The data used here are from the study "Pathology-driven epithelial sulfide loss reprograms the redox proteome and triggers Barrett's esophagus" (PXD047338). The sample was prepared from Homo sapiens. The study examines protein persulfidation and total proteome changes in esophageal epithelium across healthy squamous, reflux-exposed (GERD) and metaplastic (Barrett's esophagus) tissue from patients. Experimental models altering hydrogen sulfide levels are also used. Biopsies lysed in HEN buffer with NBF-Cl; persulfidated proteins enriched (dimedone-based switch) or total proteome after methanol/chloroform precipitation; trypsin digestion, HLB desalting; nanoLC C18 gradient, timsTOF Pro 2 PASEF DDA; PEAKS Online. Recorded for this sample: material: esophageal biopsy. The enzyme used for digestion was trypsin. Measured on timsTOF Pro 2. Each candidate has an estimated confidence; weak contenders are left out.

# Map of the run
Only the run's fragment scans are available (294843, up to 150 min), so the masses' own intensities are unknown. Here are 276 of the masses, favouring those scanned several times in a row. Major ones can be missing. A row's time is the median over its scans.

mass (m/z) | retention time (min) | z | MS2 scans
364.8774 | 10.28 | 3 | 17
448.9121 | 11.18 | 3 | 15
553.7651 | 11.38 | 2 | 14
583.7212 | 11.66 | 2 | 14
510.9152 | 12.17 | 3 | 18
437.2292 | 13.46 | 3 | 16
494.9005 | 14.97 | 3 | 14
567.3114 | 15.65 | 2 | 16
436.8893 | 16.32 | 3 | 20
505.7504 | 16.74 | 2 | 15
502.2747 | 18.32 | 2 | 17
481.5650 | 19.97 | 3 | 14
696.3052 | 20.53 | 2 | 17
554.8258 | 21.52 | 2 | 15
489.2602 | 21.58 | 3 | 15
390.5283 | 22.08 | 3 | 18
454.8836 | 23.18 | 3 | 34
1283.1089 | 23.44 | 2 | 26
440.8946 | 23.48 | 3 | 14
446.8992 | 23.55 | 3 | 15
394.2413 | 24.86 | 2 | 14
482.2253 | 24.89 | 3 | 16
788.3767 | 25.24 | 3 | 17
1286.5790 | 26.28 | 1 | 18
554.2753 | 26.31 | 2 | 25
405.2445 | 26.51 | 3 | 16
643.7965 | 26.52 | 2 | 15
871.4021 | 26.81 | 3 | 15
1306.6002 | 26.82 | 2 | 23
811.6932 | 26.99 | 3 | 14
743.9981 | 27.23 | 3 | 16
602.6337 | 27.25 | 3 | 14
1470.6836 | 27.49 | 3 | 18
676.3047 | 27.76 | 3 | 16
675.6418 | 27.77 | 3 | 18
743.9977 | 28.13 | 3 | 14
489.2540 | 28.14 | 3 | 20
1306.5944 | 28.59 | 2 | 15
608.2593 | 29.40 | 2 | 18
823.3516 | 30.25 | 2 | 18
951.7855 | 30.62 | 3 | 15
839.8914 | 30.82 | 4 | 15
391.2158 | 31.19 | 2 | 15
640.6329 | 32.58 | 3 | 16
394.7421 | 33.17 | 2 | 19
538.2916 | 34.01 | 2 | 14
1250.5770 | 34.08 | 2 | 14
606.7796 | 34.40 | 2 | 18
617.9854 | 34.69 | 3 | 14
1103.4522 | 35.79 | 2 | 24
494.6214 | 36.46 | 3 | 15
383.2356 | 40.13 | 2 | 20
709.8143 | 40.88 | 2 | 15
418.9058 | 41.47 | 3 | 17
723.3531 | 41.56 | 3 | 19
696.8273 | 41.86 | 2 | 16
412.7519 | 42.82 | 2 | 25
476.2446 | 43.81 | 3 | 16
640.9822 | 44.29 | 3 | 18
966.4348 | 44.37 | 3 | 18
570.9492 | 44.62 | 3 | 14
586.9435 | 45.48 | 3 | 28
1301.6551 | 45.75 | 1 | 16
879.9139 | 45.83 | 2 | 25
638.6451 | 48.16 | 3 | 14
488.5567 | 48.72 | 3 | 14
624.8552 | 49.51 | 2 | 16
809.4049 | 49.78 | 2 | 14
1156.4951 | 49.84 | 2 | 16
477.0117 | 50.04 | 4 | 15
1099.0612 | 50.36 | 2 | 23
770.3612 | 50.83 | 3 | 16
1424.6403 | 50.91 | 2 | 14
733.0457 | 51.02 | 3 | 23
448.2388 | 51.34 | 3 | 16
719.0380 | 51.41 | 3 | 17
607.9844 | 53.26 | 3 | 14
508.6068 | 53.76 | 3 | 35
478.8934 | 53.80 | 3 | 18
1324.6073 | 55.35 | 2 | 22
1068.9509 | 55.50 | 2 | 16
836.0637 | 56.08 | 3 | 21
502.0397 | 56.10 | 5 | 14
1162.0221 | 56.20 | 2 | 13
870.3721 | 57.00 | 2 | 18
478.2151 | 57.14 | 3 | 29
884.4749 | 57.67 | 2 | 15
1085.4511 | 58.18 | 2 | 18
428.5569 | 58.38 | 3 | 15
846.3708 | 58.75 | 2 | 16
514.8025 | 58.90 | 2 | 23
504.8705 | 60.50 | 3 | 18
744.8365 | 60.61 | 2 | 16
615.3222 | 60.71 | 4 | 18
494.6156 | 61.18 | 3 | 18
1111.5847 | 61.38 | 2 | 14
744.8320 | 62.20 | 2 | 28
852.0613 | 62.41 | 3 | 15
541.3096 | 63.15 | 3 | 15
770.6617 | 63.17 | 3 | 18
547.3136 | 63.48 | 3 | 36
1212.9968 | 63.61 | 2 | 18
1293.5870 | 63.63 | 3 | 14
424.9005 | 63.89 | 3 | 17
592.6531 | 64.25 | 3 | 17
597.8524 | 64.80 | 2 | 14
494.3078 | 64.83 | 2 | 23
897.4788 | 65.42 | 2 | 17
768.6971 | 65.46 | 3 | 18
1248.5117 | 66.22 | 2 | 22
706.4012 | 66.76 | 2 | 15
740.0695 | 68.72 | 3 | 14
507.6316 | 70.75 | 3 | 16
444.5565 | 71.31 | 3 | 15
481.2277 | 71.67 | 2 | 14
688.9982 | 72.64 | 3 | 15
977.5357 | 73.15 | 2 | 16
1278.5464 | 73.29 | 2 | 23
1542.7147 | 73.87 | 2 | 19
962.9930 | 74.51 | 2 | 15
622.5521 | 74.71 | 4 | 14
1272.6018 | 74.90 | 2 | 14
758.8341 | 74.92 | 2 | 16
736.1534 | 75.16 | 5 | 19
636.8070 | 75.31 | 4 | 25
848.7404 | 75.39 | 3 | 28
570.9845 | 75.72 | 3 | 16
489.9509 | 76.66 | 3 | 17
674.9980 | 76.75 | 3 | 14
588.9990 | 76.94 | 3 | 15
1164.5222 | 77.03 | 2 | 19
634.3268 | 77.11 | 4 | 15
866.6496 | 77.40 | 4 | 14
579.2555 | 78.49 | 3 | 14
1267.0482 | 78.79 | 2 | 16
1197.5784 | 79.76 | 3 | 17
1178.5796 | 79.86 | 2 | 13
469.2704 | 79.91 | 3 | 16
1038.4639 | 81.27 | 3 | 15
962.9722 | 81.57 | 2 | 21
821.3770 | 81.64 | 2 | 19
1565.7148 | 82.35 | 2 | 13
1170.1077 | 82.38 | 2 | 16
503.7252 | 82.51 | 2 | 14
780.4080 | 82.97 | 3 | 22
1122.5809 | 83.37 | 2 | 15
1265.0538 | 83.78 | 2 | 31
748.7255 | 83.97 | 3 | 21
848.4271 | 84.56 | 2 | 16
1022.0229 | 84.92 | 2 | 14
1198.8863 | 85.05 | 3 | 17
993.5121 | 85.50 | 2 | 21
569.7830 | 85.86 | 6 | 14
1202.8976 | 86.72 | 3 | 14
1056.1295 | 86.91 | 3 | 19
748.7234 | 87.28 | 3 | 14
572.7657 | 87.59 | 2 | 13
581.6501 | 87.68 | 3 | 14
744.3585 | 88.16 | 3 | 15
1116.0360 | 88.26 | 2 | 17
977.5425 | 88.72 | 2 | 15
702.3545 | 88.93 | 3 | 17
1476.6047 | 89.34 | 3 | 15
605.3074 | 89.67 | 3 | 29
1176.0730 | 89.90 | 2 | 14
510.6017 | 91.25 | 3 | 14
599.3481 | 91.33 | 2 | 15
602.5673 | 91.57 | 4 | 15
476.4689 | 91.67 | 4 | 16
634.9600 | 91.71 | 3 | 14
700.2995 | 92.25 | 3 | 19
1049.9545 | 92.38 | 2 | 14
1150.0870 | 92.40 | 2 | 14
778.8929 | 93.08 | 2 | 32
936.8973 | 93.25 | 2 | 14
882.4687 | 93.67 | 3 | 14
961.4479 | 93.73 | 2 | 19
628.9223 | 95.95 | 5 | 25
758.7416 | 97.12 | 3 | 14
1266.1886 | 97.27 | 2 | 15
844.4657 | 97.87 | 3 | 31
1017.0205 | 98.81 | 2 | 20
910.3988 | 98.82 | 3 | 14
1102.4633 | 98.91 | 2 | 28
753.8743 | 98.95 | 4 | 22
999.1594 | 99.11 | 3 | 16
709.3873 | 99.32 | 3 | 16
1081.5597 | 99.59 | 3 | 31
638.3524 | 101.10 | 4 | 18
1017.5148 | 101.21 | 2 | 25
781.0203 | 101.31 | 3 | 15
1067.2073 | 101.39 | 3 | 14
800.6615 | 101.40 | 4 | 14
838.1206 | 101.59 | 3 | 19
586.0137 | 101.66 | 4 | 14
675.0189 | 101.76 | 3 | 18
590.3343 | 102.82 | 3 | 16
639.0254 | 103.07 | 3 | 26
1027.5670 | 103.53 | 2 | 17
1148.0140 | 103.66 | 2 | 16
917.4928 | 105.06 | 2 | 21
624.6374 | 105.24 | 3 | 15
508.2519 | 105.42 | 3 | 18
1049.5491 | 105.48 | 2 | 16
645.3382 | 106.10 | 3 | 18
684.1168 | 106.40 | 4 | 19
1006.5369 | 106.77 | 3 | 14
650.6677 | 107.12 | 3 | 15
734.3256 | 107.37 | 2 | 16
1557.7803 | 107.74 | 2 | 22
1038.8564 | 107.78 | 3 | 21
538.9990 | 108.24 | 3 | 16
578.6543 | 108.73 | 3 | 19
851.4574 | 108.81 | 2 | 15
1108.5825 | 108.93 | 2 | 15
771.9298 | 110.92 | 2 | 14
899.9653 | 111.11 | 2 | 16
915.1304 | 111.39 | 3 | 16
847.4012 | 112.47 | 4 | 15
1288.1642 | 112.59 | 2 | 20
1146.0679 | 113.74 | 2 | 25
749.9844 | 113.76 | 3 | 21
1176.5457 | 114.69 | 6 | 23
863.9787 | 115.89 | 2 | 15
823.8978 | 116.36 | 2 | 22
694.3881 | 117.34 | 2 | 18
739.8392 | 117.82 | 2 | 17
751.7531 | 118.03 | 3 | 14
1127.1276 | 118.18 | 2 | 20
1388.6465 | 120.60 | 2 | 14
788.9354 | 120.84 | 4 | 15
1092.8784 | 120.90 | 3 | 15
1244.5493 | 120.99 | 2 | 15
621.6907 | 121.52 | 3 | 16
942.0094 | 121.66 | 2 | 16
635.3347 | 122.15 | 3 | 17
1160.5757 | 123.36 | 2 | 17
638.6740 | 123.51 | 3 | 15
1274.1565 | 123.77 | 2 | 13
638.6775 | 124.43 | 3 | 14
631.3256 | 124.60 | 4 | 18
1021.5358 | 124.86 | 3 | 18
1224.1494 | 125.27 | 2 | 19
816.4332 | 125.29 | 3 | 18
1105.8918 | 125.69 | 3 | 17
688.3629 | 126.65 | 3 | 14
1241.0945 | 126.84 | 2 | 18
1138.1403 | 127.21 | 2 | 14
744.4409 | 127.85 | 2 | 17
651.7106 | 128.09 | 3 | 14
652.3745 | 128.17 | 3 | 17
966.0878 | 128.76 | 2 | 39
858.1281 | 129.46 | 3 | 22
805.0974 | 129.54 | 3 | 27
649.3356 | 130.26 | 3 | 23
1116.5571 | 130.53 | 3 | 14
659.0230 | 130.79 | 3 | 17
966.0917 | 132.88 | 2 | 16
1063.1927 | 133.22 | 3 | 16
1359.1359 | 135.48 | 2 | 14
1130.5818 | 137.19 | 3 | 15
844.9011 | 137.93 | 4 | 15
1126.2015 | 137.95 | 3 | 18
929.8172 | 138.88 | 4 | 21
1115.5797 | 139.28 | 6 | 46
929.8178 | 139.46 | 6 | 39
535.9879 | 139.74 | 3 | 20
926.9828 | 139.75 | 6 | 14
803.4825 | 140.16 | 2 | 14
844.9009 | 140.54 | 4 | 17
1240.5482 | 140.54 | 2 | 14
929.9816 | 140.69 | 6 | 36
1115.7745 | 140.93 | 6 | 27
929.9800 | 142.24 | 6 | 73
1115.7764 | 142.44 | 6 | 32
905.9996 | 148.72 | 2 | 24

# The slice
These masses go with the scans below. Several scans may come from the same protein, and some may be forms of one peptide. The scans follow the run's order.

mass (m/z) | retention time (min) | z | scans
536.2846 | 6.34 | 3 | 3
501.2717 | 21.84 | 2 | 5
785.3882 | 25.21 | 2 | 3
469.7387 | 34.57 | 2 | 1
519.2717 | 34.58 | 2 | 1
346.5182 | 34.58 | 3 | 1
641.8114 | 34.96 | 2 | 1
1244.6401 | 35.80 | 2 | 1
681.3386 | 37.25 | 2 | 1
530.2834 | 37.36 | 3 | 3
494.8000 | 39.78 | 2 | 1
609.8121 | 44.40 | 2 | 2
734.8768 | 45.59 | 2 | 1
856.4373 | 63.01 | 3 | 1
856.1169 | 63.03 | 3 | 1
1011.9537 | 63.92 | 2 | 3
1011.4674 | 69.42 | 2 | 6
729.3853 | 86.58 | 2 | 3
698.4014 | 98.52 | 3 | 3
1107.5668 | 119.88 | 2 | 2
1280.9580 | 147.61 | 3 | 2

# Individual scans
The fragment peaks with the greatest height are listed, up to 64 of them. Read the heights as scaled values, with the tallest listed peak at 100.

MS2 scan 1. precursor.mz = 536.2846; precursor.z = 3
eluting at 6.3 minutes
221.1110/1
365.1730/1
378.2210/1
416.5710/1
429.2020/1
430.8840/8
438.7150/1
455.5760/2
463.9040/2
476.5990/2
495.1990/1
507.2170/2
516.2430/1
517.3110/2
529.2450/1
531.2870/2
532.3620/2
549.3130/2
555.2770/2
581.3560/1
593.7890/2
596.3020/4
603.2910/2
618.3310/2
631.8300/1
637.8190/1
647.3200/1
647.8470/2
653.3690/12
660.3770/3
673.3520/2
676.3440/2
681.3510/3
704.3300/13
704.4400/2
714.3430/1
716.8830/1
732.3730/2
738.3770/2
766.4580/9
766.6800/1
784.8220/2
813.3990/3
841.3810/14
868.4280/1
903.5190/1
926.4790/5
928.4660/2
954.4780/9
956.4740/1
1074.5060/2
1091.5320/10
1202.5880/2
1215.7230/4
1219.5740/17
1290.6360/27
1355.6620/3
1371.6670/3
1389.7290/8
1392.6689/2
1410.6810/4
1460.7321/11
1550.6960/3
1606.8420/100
Fragment matches: 653.3690: y6, 766.4580: y7, 903.5190: y8, 516.2430: b5, 704.3300: b7, 841.3810: b8, 954.4780: b9, 1091.5320: b10, 1219.5740: b11, 1290.6360: b12, 1460.7321: b14, 1074.5060: b10-17, 1202.5880: b11-17, 1371.6670: b13-18, 813.3990: a8, 926.4790: a9, 1606.8420: parent
Best match: RGSNTTSHLHQAVAK
Estimated confidence: secure, 99%

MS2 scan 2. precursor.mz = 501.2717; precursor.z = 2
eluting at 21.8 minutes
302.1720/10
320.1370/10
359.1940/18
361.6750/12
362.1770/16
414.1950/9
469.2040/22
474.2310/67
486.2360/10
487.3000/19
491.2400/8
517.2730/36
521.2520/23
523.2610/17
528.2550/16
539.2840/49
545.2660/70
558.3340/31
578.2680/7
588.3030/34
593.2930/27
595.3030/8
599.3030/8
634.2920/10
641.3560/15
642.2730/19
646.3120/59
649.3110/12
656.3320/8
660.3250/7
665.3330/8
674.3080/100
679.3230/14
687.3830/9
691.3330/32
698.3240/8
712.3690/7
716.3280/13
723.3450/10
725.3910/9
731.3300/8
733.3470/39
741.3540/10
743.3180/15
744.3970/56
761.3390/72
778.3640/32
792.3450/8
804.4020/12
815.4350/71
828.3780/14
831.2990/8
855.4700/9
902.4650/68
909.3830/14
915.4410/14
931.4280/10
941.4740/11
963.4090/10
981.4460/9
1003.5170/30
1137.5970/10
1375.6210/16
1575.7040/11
Fragment matches: 487.3000: y4, 558.3340: y5, 687.3830: y6, 744.3970: y7, 815.4350: y8, 902.4650: y9
Best match: VSAGEAVVNR
Estimated confidence: secure, 99%

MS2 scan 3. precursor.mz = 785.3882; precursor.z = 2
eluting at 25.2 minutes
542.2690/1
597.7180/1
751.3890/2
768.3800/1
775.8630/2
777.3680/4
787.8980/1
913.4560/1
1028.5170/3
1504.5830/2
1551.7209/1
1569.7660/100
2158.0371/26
Fragment matches: 1028.5170: y9, 542.2690: b5, 1569.7660: parent
Best match: NRGVDLQENNPASR
Estimated confidence: uncertain, 60%

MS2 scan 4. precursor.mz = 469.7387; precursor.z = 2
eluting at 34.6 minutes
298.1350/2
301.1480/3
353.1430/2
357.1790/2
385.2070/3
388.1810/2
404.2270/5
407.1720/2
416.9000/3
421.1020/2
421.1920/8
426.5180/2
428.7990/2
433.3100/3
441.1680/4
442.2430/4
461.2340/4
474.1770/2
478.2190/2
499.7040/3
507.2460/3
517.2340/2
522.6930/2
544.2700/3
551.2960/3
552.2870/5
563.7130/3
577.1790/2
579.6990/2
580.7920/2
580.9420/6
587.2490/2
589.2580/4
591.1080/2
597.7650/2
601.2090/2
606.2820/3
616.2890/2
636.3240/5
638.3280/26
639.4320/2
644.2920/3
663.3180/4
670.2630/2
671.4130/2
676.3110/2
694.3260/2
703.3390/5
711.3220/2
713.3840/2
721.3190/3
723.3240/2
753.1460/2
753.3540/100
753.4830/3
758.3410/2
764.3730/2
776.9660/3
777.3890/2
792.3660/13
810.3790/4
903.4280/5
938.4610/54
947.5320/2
Fragment matches: 404.2270: y3, 551.2960: y4, 638.3280: y5, 753.3540: y6, 301.1480: b3, 388.1810: b4, 792.3660: b7, 517.2340: b5-18, 764.3730: a7
Best match: GKDSFWAK
Estimated confidence: secure, 99%

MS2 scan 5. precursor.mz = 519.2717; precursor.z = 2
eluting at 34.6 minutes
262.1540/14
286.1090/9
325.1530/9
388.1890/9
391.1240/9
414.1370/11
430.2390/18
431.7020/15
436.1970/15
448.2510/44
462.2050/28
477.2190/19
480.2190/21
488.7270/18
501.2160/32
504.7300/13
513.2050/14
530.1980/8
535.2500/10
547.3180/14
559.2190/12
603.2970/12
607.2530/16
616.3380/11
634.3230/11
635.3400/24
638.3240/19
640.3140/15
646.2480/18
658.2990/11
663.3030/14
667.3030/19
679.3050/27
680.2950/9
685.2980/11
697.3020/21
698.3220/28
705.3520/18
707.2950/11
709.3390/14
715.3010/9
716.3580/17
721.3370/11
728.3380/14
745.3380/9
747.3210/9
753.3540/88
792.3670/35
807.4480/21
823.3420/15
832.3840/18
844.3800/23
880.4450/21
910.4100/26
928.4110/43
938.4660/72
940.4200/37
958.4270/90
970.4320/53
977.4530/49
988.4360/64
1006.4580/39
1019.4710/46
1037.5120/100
Fragment matches: 638.3240: y5, 753.3540: y6, 938.4660: y8, 634.3230: b6
Best match: VGKDSFWAK
Estimated confidence: probable, 90%

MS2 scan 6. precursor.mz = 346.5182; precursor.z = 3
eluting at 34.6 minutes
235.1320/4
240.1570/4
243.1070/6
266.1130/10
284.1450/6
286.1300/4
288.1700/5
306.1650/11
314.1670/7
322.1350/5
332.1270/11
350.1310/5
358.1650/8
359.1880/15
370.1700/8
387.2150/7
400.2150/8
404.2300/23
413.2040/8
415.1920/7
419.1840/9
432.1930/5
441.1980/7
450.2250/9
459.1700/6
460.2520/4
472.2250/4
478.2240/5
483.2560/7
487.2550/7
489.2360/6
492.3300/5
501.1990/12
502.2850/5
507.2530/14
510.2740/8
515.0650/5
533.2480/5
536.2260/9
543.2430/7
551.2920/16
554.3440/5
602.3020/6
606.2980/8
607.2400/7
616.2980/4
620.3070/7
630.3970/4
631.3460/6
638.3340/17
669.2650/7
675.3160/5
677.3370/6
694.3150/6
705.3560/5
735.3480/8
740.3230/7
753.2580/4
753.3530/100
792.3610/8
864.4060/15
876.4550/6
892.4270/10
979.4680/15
Relative to scan 4, the neutral mass is about 99.07 Da heavier. Shared peaks include scan 4's y3, y4, y5 and y6. Moved by the same mass: that scan's b3 to 400.2150 (b4 here), b4 to 487.2550 (b5 here).
Fragment matches: 404.2300: y3, 551.2920: y4, 638.3340: y5, 753.3530: y6, 400.2150: b4, 487.2550: b5, 620.3070: y5-18, 735.3480: y6-18, 616.2980: b6-18
Best match: VGKDSFWAK
Estimated confidence: secure, 98%

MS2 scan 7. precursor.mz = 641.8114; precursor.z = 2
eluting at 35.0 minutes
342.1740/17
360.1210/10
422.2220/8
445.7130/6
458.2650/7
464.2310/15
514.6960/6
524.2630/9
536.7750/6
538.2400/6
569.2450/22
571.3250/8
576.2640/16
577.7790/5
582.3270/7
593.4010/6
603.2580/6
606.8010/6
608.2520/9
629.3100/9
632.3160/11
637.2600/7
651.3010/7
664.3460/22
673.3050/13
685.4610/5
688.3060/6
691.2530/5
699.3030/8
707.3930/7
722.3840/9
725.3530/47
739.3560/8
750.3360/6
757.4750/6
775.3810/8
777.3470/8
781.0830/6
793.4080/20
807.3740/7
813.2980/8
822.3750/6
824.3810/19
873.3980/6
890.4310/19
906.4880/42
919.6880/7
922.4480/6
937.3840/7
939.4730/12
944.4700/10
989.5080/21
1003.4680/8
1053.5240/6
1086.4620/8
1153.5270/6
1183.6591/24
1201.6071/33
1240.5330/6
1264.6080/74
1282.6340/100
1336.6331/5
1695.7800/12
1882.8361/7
Fragment matches: 464.2310: y4, 664.3460: y6, 793.4080: y7, 906.4880: y8, 1053.5240: y9, 577.7790: y10^2, 775.3810: y7-18, 360.1210: b3-17, 688.3060: b6-18
Best match: QTM(+15.99)LESLSTEK
Estimated confidence: secure, 99%

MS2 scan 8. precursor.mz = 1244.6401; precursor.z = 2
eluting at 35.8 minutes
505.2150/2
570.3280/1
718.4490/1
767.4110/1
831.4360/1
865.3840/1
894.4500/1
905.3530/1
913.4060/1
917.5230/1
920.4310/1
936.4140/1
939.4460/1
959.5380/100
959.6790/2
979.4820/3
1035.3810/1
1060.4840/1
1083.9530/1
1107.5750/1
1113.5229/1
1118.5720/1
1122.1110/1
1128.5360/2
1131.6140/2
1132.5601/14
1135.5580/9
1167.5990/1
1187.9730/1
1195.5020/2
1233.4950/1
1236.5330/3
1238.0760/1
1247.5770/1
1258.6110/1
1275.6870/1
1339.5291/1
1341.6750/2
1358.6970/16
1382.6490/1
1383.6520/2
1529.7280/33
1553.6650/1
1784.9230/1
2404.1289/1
Fragment matches: nothing assigned
Best match: no confident match

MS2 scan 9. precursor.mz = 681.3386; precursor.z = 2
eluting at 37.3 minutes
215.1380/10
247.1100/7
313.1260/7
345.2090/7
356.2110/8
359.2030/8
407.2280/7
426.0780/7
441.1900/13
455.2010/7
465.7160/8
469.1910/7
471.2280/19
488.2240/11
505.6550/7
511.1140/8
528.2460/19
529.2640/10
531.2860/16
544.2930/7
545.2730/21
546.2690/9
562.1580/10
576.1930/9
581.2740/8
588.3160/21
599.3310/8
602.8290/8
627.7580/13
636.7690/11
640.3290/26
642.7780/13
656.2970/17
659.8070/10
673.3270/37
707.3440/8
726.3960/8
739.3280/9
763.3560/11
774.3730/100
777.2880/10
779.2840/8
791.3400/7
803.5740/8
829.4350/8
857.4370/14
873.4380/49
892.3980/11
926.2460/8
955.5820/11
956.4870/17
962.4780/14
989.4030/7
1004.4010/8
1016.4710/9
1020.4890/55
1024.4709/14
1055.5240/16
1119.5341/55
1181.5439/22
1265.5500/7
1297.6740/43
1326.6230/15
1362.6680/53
Fragment matches: 545.2730: y5, 673.3270: y6, 774.3730: y7, 873.4380: y8, 1020.4890: y9, 1119.5341: y10, 588.3160: b5, 528.2460: y5-17, 656.2970: y6-17, 956.4870: y9-64, 471.2280: b4-18, 215.1380: a2
Best match: EIVM(+15.99)VTQGPSER
Estimated confidence: secure, 99%

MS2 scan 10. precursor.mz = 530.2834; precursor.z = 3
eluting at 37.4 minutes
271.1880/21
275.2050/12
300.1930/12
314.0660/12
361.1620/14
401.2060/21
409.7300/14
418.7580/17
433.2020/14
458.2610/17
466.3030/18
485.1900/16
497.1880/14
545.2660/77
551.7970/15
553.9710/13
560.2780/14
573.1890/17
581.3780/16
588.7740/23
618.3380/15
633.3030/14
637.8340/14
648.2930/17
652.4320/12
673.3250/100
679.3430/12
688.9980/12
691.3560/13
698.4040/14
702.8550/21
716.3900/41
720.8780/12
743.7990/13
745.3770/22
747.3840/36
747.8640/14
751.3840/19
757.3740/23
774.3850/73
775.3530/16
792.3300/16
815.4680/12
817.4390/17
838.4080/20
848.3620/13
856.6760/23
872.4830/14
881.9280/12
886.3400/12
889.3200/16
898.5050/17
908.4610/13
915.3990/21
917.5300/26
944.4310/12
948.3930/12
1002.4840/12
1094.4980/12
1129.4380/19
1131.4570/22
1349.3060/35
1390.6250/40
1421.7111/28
Against scan 9, the neutral mass is about 227.17 Da heavier. Recurring here: that scan's y5, y6 and y7. Moved by the same mass: that scan's b5 to 815.4680 (b7 here).
Fragment matches: 545.2660: y5, 673.3250: y6, 774.3850: y7, 560.2780: y10^2, 745.3770: y13^2, 716.3900: b6, 815.4680: b7, 1002.4840: y9-18, 698.4040: b6-18, 898.5050: b8-18
Best match: VKEIVM(+15.99)VTQGPSER
Estimated confidence: probable, 90%

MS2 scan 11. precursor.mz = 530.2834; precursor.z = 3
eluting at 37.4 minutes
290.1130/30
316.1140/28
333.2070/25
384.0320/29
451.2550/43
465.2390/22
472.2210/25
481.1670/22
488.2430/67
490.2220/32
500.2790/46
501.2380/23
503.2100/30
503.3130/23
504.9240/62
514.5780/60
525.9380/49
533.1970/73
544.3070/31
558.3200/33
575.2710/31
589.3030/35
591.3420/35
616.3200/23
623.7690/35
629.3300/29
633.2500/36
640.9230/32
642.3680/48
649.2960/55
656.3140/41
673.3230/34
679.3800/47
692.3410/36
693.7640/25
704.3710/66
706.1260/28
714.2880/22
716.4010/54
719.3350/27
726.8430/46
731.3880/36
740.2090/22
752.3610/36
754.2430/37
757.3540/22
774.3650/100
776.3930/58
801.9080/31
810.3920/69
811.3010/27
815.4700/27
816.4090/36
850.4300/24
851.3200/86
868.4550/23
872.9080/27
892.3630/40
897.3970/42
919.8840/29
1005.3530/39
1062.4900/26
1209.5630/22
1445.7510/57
Same precursor as scan 10 and at about the same time. Shared peaks include that scan's b6, b7 and y6.
Fragment matches: 488.2430: y4, 673.3230: y6, 774.3650: y7, 716.4010: b6, 815.4700: b7, 757.3540: y7-17
Best match: VKEIVM(+15.99)VTQGPSER
Estimated confidence: probable, 90%

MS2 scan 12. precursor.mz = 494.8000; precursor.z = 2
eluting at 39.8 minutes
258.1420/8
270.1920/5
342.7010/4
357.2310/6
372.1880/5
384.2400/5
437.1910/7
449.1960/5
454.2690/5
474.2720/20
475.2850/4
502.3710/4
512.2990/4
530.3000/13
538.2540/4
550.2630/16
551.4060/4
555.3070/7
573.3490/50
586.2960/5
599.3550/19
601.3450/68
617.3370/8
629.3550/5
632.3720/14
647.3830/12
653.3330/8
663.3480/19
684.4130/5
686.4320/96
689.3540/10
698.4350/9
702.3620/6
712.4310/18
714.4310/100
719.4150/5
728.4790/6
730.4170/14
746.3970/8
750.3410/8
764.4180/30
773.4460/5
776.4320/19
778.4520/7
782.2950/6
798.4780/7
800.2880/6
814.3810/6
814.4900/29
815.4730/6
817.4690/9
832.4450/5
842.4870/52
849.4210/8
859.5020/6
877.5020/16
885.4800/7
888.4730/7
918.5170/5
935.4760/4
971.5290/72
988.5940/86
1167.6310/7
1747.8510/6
Fragment matches: 632.3720: y5, 719.4150: y6, 270.1920: b2, 357.2310: b3, 454.2690: b4, 601.3450: b5, 714.4310: b6, 842.4870: b7, 258.1420: y2-17, 573.3490: a5, 686.4320: a6, 814.4900: a7, 988.5940: parent
Best match: LRSPFLQK
Estimated confidence: secure, 99%

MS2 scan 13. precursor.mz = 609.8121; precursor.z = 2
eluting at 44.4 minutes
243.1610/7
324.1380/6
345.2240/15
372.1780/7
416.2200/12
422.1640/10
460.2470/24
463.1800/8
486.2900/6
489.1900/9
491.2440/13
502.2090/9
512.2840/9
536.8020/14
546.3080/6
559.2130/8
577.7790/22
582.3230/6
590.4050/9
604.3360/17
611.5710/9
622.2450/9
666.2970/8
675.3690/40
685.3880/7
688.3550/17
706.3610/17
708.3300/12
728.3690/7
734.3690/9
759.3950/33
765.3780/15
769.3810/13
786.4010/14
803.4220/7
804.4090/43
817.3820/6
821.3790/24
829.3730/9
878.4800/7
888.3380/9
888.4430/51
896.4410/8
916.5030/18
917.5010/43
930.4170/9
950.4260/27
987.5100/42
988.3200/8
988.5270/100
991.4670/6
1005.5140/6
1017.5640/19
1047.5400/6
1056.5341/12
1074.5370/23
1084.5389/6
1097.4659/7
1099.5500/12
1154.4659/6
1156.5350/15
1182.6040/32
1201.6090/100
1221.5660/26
Fragment matches: 491.2440: y4, 604.3360: y5, 675.3690: y6, 804.4090: y7, 917.5010: y8, 988.5270: y9, 728.3690: b7, 786.4010: y7-18, 1099.5500: y10-18
Best match: TEALEALQSEK
Estimated confidence: secure, 99%

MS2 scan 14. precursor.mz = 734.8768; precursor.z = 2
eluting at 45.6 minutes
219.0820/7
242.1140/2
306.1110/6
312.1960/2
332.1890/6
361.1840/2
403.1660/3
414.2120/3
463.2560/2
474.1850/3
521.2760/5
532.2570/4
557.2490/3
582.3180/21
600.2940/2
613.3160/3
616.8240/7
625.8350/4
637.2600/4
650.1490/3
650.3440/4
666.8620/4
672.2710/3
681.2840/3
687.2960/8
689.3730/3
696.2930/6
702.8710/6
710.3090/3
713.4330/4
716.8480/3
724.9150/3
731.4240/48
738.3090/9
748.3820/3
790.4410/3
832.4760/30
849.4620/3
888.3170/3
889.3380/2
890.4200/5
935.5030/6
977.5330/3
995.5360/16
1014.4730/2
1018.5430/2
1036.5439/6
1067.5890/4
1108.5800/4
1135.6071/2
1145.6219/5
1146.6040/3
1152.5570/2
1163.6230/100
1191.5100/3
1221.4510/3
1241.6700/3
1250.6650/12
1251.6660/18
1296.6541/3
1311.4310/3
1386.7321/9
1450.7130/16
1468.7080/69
Fragment matches: 731.4240: y7, 832.4760: y8, 995.5360: y9, 1163.6230: y11, 582.3180: y11^2, 1250.6650: y12, 625.8350: y12^2, 219.0820: b2, 306.1110: b3, 403.1660: b4, 637.2600: b6, 738.3090: b7, 713.4330: y7-18, 977.5330: y9-18, 1145.6219: y11-18, 1146.6040: y11-17, 616.8240: y12-18^2, 242.1140: b3-64, 702.8710: parent-64^2, 1251.6660: y12 13C
Best match: M(+15.99)ASPAYTPLTTTAK
Estimated confidence: probable, 90%

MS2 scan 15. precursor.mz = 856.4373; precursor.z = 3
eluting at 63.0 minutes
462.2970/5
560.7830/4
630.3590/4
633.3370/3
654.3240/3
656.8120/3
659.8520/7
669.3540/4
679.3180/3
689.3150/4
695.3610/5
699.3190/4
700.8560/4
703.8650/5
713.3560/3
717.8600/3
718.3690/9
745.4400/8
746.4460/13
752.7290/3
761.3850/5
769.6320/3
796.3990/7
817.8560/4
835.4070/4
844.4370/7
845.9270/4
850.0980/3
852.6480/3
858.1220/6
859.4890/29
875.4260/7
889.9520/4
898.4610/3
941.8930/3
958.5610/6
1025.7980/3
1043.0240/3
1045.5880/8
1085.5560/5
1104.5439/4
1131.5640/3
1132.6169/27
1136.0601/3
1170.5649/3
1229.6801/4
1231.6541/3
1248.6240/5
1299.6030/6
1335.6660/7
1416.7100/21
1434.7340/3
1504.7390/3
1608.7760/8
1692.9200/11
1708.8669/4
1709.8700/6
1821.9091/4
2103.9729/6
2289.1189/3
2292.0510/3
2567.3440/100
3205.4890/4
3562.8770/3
Fragment matches: 462.2970: y4, 745.4400: y7, 859.4890: y8, 958.5610: y9, 1045.5880: y10, 1132.6169: y11, 659.8520: y13^2, 630.3590: b6, 1248.6240: b12, 1335.6660: b13, 1434.7340: b14, 717.8600: b14^2, 761.3850: b15^2, 1608.7760: b16, 1821.9091: b18, 1131.5640: y22-18^2, 1416.7100: b14-18, 1504.7390: b15-17, 796.3990: b16-17^2, 845.9270: b17-17^2, 2289.1189: b23-18, 850.0980: parent-18^3, 746.4460: y7 13C
Best match: GKTPVFQSSQTSSVSSVNPSVTTIK picked at isotope +1
Estimated confidence: probable, 90%

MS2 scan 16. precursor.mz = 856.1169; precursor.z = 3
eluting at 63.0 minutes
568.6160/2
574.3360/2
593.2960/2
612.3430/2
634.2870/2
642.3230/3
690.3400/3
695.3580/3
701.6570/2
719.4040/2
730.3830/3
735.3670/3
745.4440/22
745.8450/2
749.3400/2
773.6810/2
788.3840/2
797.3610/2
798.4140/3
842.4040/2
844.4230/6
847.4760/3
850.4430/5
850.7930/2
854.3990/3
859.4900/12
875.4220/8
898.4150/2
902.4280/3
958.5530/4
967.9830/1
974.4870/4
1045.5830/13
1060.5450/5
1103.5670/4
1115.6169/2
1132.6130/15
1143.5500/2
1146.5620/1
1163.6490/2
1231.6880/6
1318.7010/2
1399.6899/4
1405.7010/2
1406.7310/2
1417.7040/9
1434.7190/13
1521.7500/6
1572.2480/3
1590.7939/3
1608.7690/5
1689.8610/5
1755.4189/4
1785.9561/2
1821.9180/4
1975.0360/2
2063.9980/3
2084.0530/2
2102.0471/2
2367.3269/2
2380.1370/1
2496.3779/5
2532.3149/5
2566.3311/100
Fragment matches: 745.4440: y7, 859.4900: y8, 958.5530: y9, 1045.5830: y10, 1132.6130: y11, 1231.6880: y12, 1318.7010: y13, 2084.0530: y20, 1060.5450: b10, 1434.7190: b14, 1521.7500: b15, 1608.7690: b16, 1821.9180: b18, 1103.5670: b22^2, 612.3430: b6-18, 1417.7040: b14-17, 1590.7939: b16-18, 1689.8610: b17-18, 1406.7310: a14, 850.4430: parent-17^3, 2566.3311: parent
Best match: GKTPVFQSSQTSSVSSVNPSVTTIK
Estimated confidence: probable, 90%

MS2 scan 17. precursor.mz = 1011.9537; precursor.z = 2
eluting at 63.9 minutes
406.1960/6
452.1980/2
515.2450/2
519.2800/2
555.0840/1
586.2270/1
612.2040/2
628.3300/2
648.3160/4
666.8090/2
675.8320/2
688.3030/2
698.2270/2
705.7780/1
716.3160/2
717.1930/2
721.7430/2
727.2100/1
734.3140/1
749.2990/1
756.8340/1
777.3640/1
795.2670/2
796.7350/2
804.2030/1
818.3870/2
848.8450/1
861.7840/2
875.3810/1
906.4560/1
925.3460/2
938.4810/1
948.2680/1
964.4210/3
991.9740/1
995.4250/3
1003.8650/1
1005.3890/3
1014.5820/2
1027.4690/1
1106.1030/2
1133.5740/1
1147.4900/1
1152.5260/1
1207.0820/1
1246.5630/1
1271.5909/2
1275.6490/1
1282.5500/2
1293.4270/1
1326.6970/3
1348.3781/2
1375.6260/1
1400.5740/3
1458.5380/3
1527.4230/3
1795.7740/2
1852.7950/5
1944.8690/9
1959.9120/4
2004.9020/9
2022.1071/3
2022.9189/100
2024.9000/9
Fragment matches: 406.1960: y4, 519.2800: y5, 648.3160: y6, 777.3640: y7, 1152.5260: y10, 1795.7740: y17, 1852.7950: y18, 515.2450: b6, 1147.4900: b12, 1246.5630: b13, 1375.6260: b14, 2022.9189: parent
Best match: VAGTGEGGLEEM(+15.99)VEELN(+0.98)SGK
Estimated confidence: favoured, 80%

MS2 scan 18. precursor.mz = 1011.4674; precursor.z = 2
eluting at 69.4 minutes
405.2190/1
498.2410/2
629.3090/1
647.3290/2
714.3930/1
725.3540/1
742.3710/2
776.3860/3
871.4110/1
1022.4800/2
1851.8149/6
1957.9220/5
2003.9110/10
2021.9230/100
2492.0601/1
Fragment matches: 647.3290: y6, 776.3860: y7, 1022.4800: y9, 1851.8149: y18, 742.3710: b9, 871.4110: b10, 2021.9230: parent
Best match: VAGTGEGGLEEM(+15.99)VEELNSGK
Estimated confidence: probable, 90%

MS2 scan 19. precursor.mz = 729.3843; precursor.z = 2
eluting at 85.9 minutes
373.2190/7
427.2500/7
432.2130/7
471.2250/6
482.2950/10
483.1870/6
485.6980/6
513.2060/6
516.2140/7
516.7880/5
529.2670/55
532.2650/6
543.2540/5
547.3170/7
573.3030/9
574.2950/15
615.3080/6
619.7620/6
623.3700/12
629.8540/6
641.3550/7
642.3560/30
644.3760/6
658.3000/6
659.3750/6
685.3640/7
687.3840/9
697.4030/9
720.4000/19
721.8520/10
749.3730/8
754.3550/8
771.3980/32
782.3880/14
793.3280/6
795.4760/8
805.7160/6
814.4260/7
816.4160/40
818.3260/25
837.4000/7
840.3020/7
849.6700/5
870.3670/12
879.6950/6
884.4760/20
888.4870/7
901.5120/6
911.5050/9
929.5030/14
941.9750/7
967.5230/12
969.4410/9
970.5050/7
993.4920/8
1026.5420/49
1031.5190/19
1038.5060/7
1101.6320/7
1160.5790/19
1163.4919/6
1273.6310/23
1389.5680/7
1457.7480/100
Fragment matches: 432.2130: y3, 529.2670: y4, 642.3560: y5, 771.3980: y6, 884.4760: y7, 1031.5190: y8, 1160.5790: y9, 1273.6310: y10, 427.2500: b4, 574.2950: b5, 687.3840: b6, 816.4160: b7, 929.5030: b8, 1026.5420: b9, 967.5230: y8-64, 911.5050: b8-18, 659.3750: a6
Best match: LALEM(+15.99)LELPQER
Estimated confidence: secure, 99%

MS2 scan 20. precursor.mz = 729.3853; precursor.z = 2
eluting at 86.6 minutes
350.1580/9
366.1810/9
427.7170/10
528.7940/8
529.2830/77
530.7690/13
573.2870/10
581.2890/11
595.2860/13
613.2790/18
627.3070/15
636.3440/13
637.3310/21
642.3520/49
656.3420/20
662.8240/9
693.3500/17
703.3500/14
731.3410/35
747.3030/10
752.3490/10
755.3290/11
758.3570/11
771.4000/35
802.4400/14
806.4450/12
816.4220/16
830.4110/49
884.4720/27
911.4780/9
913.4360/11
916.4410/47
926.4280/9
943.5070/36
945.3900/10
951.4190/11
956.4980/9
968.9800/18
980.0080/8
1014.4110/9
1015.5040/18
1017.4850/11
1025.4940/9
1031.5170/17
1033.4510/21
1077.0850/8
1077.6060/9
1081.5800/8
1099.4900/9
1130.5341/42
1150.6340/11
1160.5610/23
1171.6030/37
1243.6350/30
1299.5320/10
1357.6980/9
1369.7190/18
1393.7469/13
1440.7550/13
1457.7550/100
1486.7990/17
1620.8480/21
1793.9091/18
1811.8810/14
Same precursor as scan 19. Recurring here: that scan's b7, y5, y6, y7, y8 and y9.
Fragment matches: 529.2830: y4, 642.3520: y5, 771.4000: y6, 884.4720: y7, 1031.5170: y8, 1160.5610: y9, 637.3310: y10^2, 816.4220: b7, 911.4780: b8-18
Best match: LALEM(+15.99)LELPQER
Estimated confidence: secure, 99%
Apparently also in the isolation window: LHDVEHVLIDVGTGYYVEK, 3+, precursor 729.37. Ions: 830.4110: b7, 916.4410: y8, 1015.5040: y9, 1130.5341: y10, 1171.6030: b10

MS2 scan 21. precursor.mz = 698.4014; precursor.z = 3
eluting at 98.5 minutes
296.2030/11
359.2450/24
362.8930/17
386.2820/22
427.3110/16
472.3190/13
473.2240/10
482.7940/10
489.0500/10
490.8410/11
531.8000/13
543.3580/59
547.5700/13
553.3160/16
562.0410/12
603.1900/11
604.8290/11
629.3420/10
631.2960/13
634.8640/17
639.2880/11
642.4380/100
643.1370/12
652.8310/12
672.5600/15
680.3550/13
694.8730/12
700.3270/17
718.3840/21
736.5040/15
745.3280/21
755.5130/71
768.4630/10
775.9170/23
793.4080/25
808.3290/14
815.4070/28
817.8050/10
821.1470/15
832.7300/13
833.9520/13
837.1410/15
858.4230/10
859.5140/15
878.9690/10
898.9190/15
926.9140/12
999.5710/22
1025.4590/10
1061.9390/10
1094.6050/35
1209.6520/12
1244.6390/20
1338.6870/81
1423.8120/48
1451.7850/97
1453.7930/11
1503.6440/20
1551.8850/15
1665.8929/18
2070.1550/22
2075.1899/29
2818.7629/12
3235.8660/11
Fragment matches: 359.2450: y3, 472.3190: y4, 543.3580: y5, 642.4380: y6, 755.5130: y7, 999.5710: y9, 833.9520: y15^2, 427.3110: b4, 736.5040: b7, 1094.6050: b10, 1209.6520: b11, 1338.6870: b12, 1451.7850: b13, 775.9170: b14^2, 296.2030: b3-18
Best match: KGKLPIVNEDDELVAIIAR
Estimated confidence: secure, 99%

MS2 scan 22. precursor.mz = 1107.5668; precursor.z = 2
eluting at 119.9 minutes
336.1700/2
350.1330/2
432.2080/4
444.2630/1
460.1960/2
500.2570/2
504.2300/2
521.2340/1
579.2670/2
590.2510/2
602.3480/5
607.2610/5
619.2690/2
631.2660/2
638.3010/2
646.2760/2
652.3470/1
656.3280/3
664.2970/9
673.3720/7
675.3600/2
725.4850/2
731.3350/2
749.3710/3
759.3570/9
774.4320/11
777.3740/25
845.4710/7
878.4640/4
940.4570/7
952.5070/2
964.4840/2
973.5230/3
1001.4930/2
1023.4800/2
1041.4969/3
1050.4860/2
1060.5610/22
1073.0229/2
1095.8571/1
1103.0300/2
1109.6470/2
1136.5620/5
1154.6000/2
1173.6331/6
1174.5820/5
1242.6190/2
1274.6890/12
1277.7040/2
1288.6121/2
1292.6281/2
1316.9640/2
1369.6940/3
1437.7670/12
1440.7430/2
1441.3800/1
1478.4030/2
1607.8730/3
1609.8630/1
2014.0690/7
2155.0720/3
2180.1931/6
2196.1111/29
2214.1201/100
Fragment matches: 602.3480: y6, 774.4320: y8, 845.4710: y9, 973.5230: y10, 1060.5610: y11, 1173.6331: y12, 1274.6890: y13, 1437.7670: y14, 1607.8730: y16, 460.1960: b5, 607.2610: b6, 664.2970: b7, 777.3740: b8, 940.4570: b9, 1041.4969: b10, 646.2760: b7-18, 759.3570: b8-18, 1023.4800: b10-18, 1136.5620: b11-18, 432.2080: a5, 2214.1201: parent
Best match: SDSGLFGIYTISQATAAGDVIK
Estimated confidence: secure, 99%

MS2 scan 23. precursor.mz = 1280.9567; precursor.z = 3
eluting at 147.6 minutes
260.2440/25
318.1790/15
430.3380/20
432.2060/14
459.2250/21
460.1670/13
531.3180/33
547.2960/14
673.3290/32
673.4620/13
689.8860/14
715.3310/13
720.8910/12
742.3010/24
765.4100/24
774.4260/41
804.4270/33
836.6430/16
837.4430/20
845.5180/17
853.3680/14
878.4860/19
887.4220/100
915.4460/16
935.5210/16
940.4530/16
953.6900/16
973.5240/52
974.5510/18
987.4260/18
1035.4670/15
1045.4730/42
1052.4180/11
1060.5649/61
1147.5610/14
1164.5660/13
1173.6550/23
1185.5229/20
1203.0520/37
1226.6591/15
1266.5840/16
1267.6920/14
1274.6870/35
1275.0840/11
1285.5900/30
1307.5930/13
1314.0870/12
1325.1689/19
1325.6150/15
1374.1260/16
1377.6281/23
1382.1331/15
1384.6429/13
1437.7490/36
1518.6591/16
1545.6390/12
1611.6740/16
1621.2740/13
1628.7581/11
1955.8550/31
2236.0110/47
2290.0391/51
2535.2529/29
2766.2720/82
Against scan 22, this peptide measures about 1626.73 Da heavier. Recurring here: scan 22's y8, y10, y11, y12, y13 and y14.
Fragment matches: 531.3180: y5, 774.4260: y8, 973.5240: y10, 1060.5649: y11, 1173.6550: y12, 1274.6870: y13, 1437.7490: y14, 804.4270: y16^2, 2535.2529: y25, 1325.1689: y26^2, 673.3290: b6, 887.4220: b8, 1377.6281: b13, 1955.8550: b19-18, 318.1790: internal GLF, 459.2250: internal PFDV
Best match: ATQQPFDVSAFNASYSDSGLFGIYTISQATAAGDVIK
Estimated confidence: probable, 90%

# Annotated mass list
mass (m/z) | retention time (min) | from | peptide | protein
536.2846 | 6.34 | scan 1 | RGSNTTSHLHQAVAK | UQCRC2
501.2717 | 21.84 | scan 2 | VSAGEAVVNR | PSMB9
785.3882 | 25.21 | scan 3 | NRGVDLQENNPASR (uncertain) | RAB5C, if the peptide is right
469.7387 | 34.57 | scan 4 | GKDSFWAK | DBNL
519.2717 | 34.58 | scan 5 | VGKDSFWAK | DBNL
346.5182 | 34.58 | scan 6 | VGKDSFWAK | DBNL
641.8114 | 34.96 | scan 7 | QTM(+15.99)LESLSTEK | GOLGA5
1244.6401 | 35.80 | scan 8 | no label | -
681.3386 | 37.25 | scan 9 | EIVM(+15.99)VTQGPSER | PPFIBP2
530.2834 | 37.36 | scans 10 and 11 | VKEIVM(+15.99)VTQGPSER | PPFIBP2
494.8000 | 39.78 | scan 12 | LRSPFLQK | DBNL
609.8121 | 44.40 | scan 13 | TEALEALQSEK | GOLGA5
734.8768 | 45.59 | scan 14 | M(+15.99)ASPAYTPLTTTAK | PPFIBP2
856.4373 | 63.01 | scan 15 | GKTPVFQSSQTSSVSSVNPSVTTIK picked at isotope +1 | GOLGA5
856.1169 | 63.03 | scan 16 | GKTPVFQSSQTSSVSSVNPSVTTIK | GOLGA5
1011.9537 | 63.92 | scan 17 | VAGTGEGGLEEM(+15.99)VEELN(+0.98)SGK (uncertain) | DBNL, if the peptide is right
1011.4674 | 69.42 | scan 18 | VAGTGEGGLEEM(+15.99)VEELNSGK | DBNL
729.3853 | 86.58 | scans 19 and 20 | LALEM(+15.99)LELPQER | PPFIBP2
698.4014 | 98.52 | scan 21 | KGKLPIVNEDDELVAIIAR | IMPDH2
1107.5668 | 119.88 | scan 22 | SDSGLFGIYTISQATAAGDVIK | UQCRC2
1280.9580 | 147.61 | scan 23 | ATQQPFDVSAFNASYSDSGLFGIYTISQATAAGDVIK | UQCRC2

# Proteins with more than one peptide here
- Scans 1, 22 and 23: 3 peptides of Cytochrome b-c1 complex subunit 2, mitochondrial (UQCRC2, P22695). These scans cover residues 301-352 of its 453 residues.
- Scans 4, 5, 6, 12 and 18: 4 peptides of Drebrin-like protein (DBNL, Q9UJU6). These scans cover residues 42-61, 174-182 and 281-288 of its 430 residues. Scan 17 may belong here too.
- Scans 7, 13, 15 and 16: 3 peptides of Golgin subfamily A member 5 (GOLGA5, Q8TBA6). These scans cover residues 145-169, 319-329 and 602-612 of its 731 residues.
- Scans 9, 10, 11, 14, 19 and 20: 4 peptides of Liprin-beta-2 (PPFIBP2, Q8ND30). These scans cover residues 59-70, 313-326 and 797-810 of its 876 residues.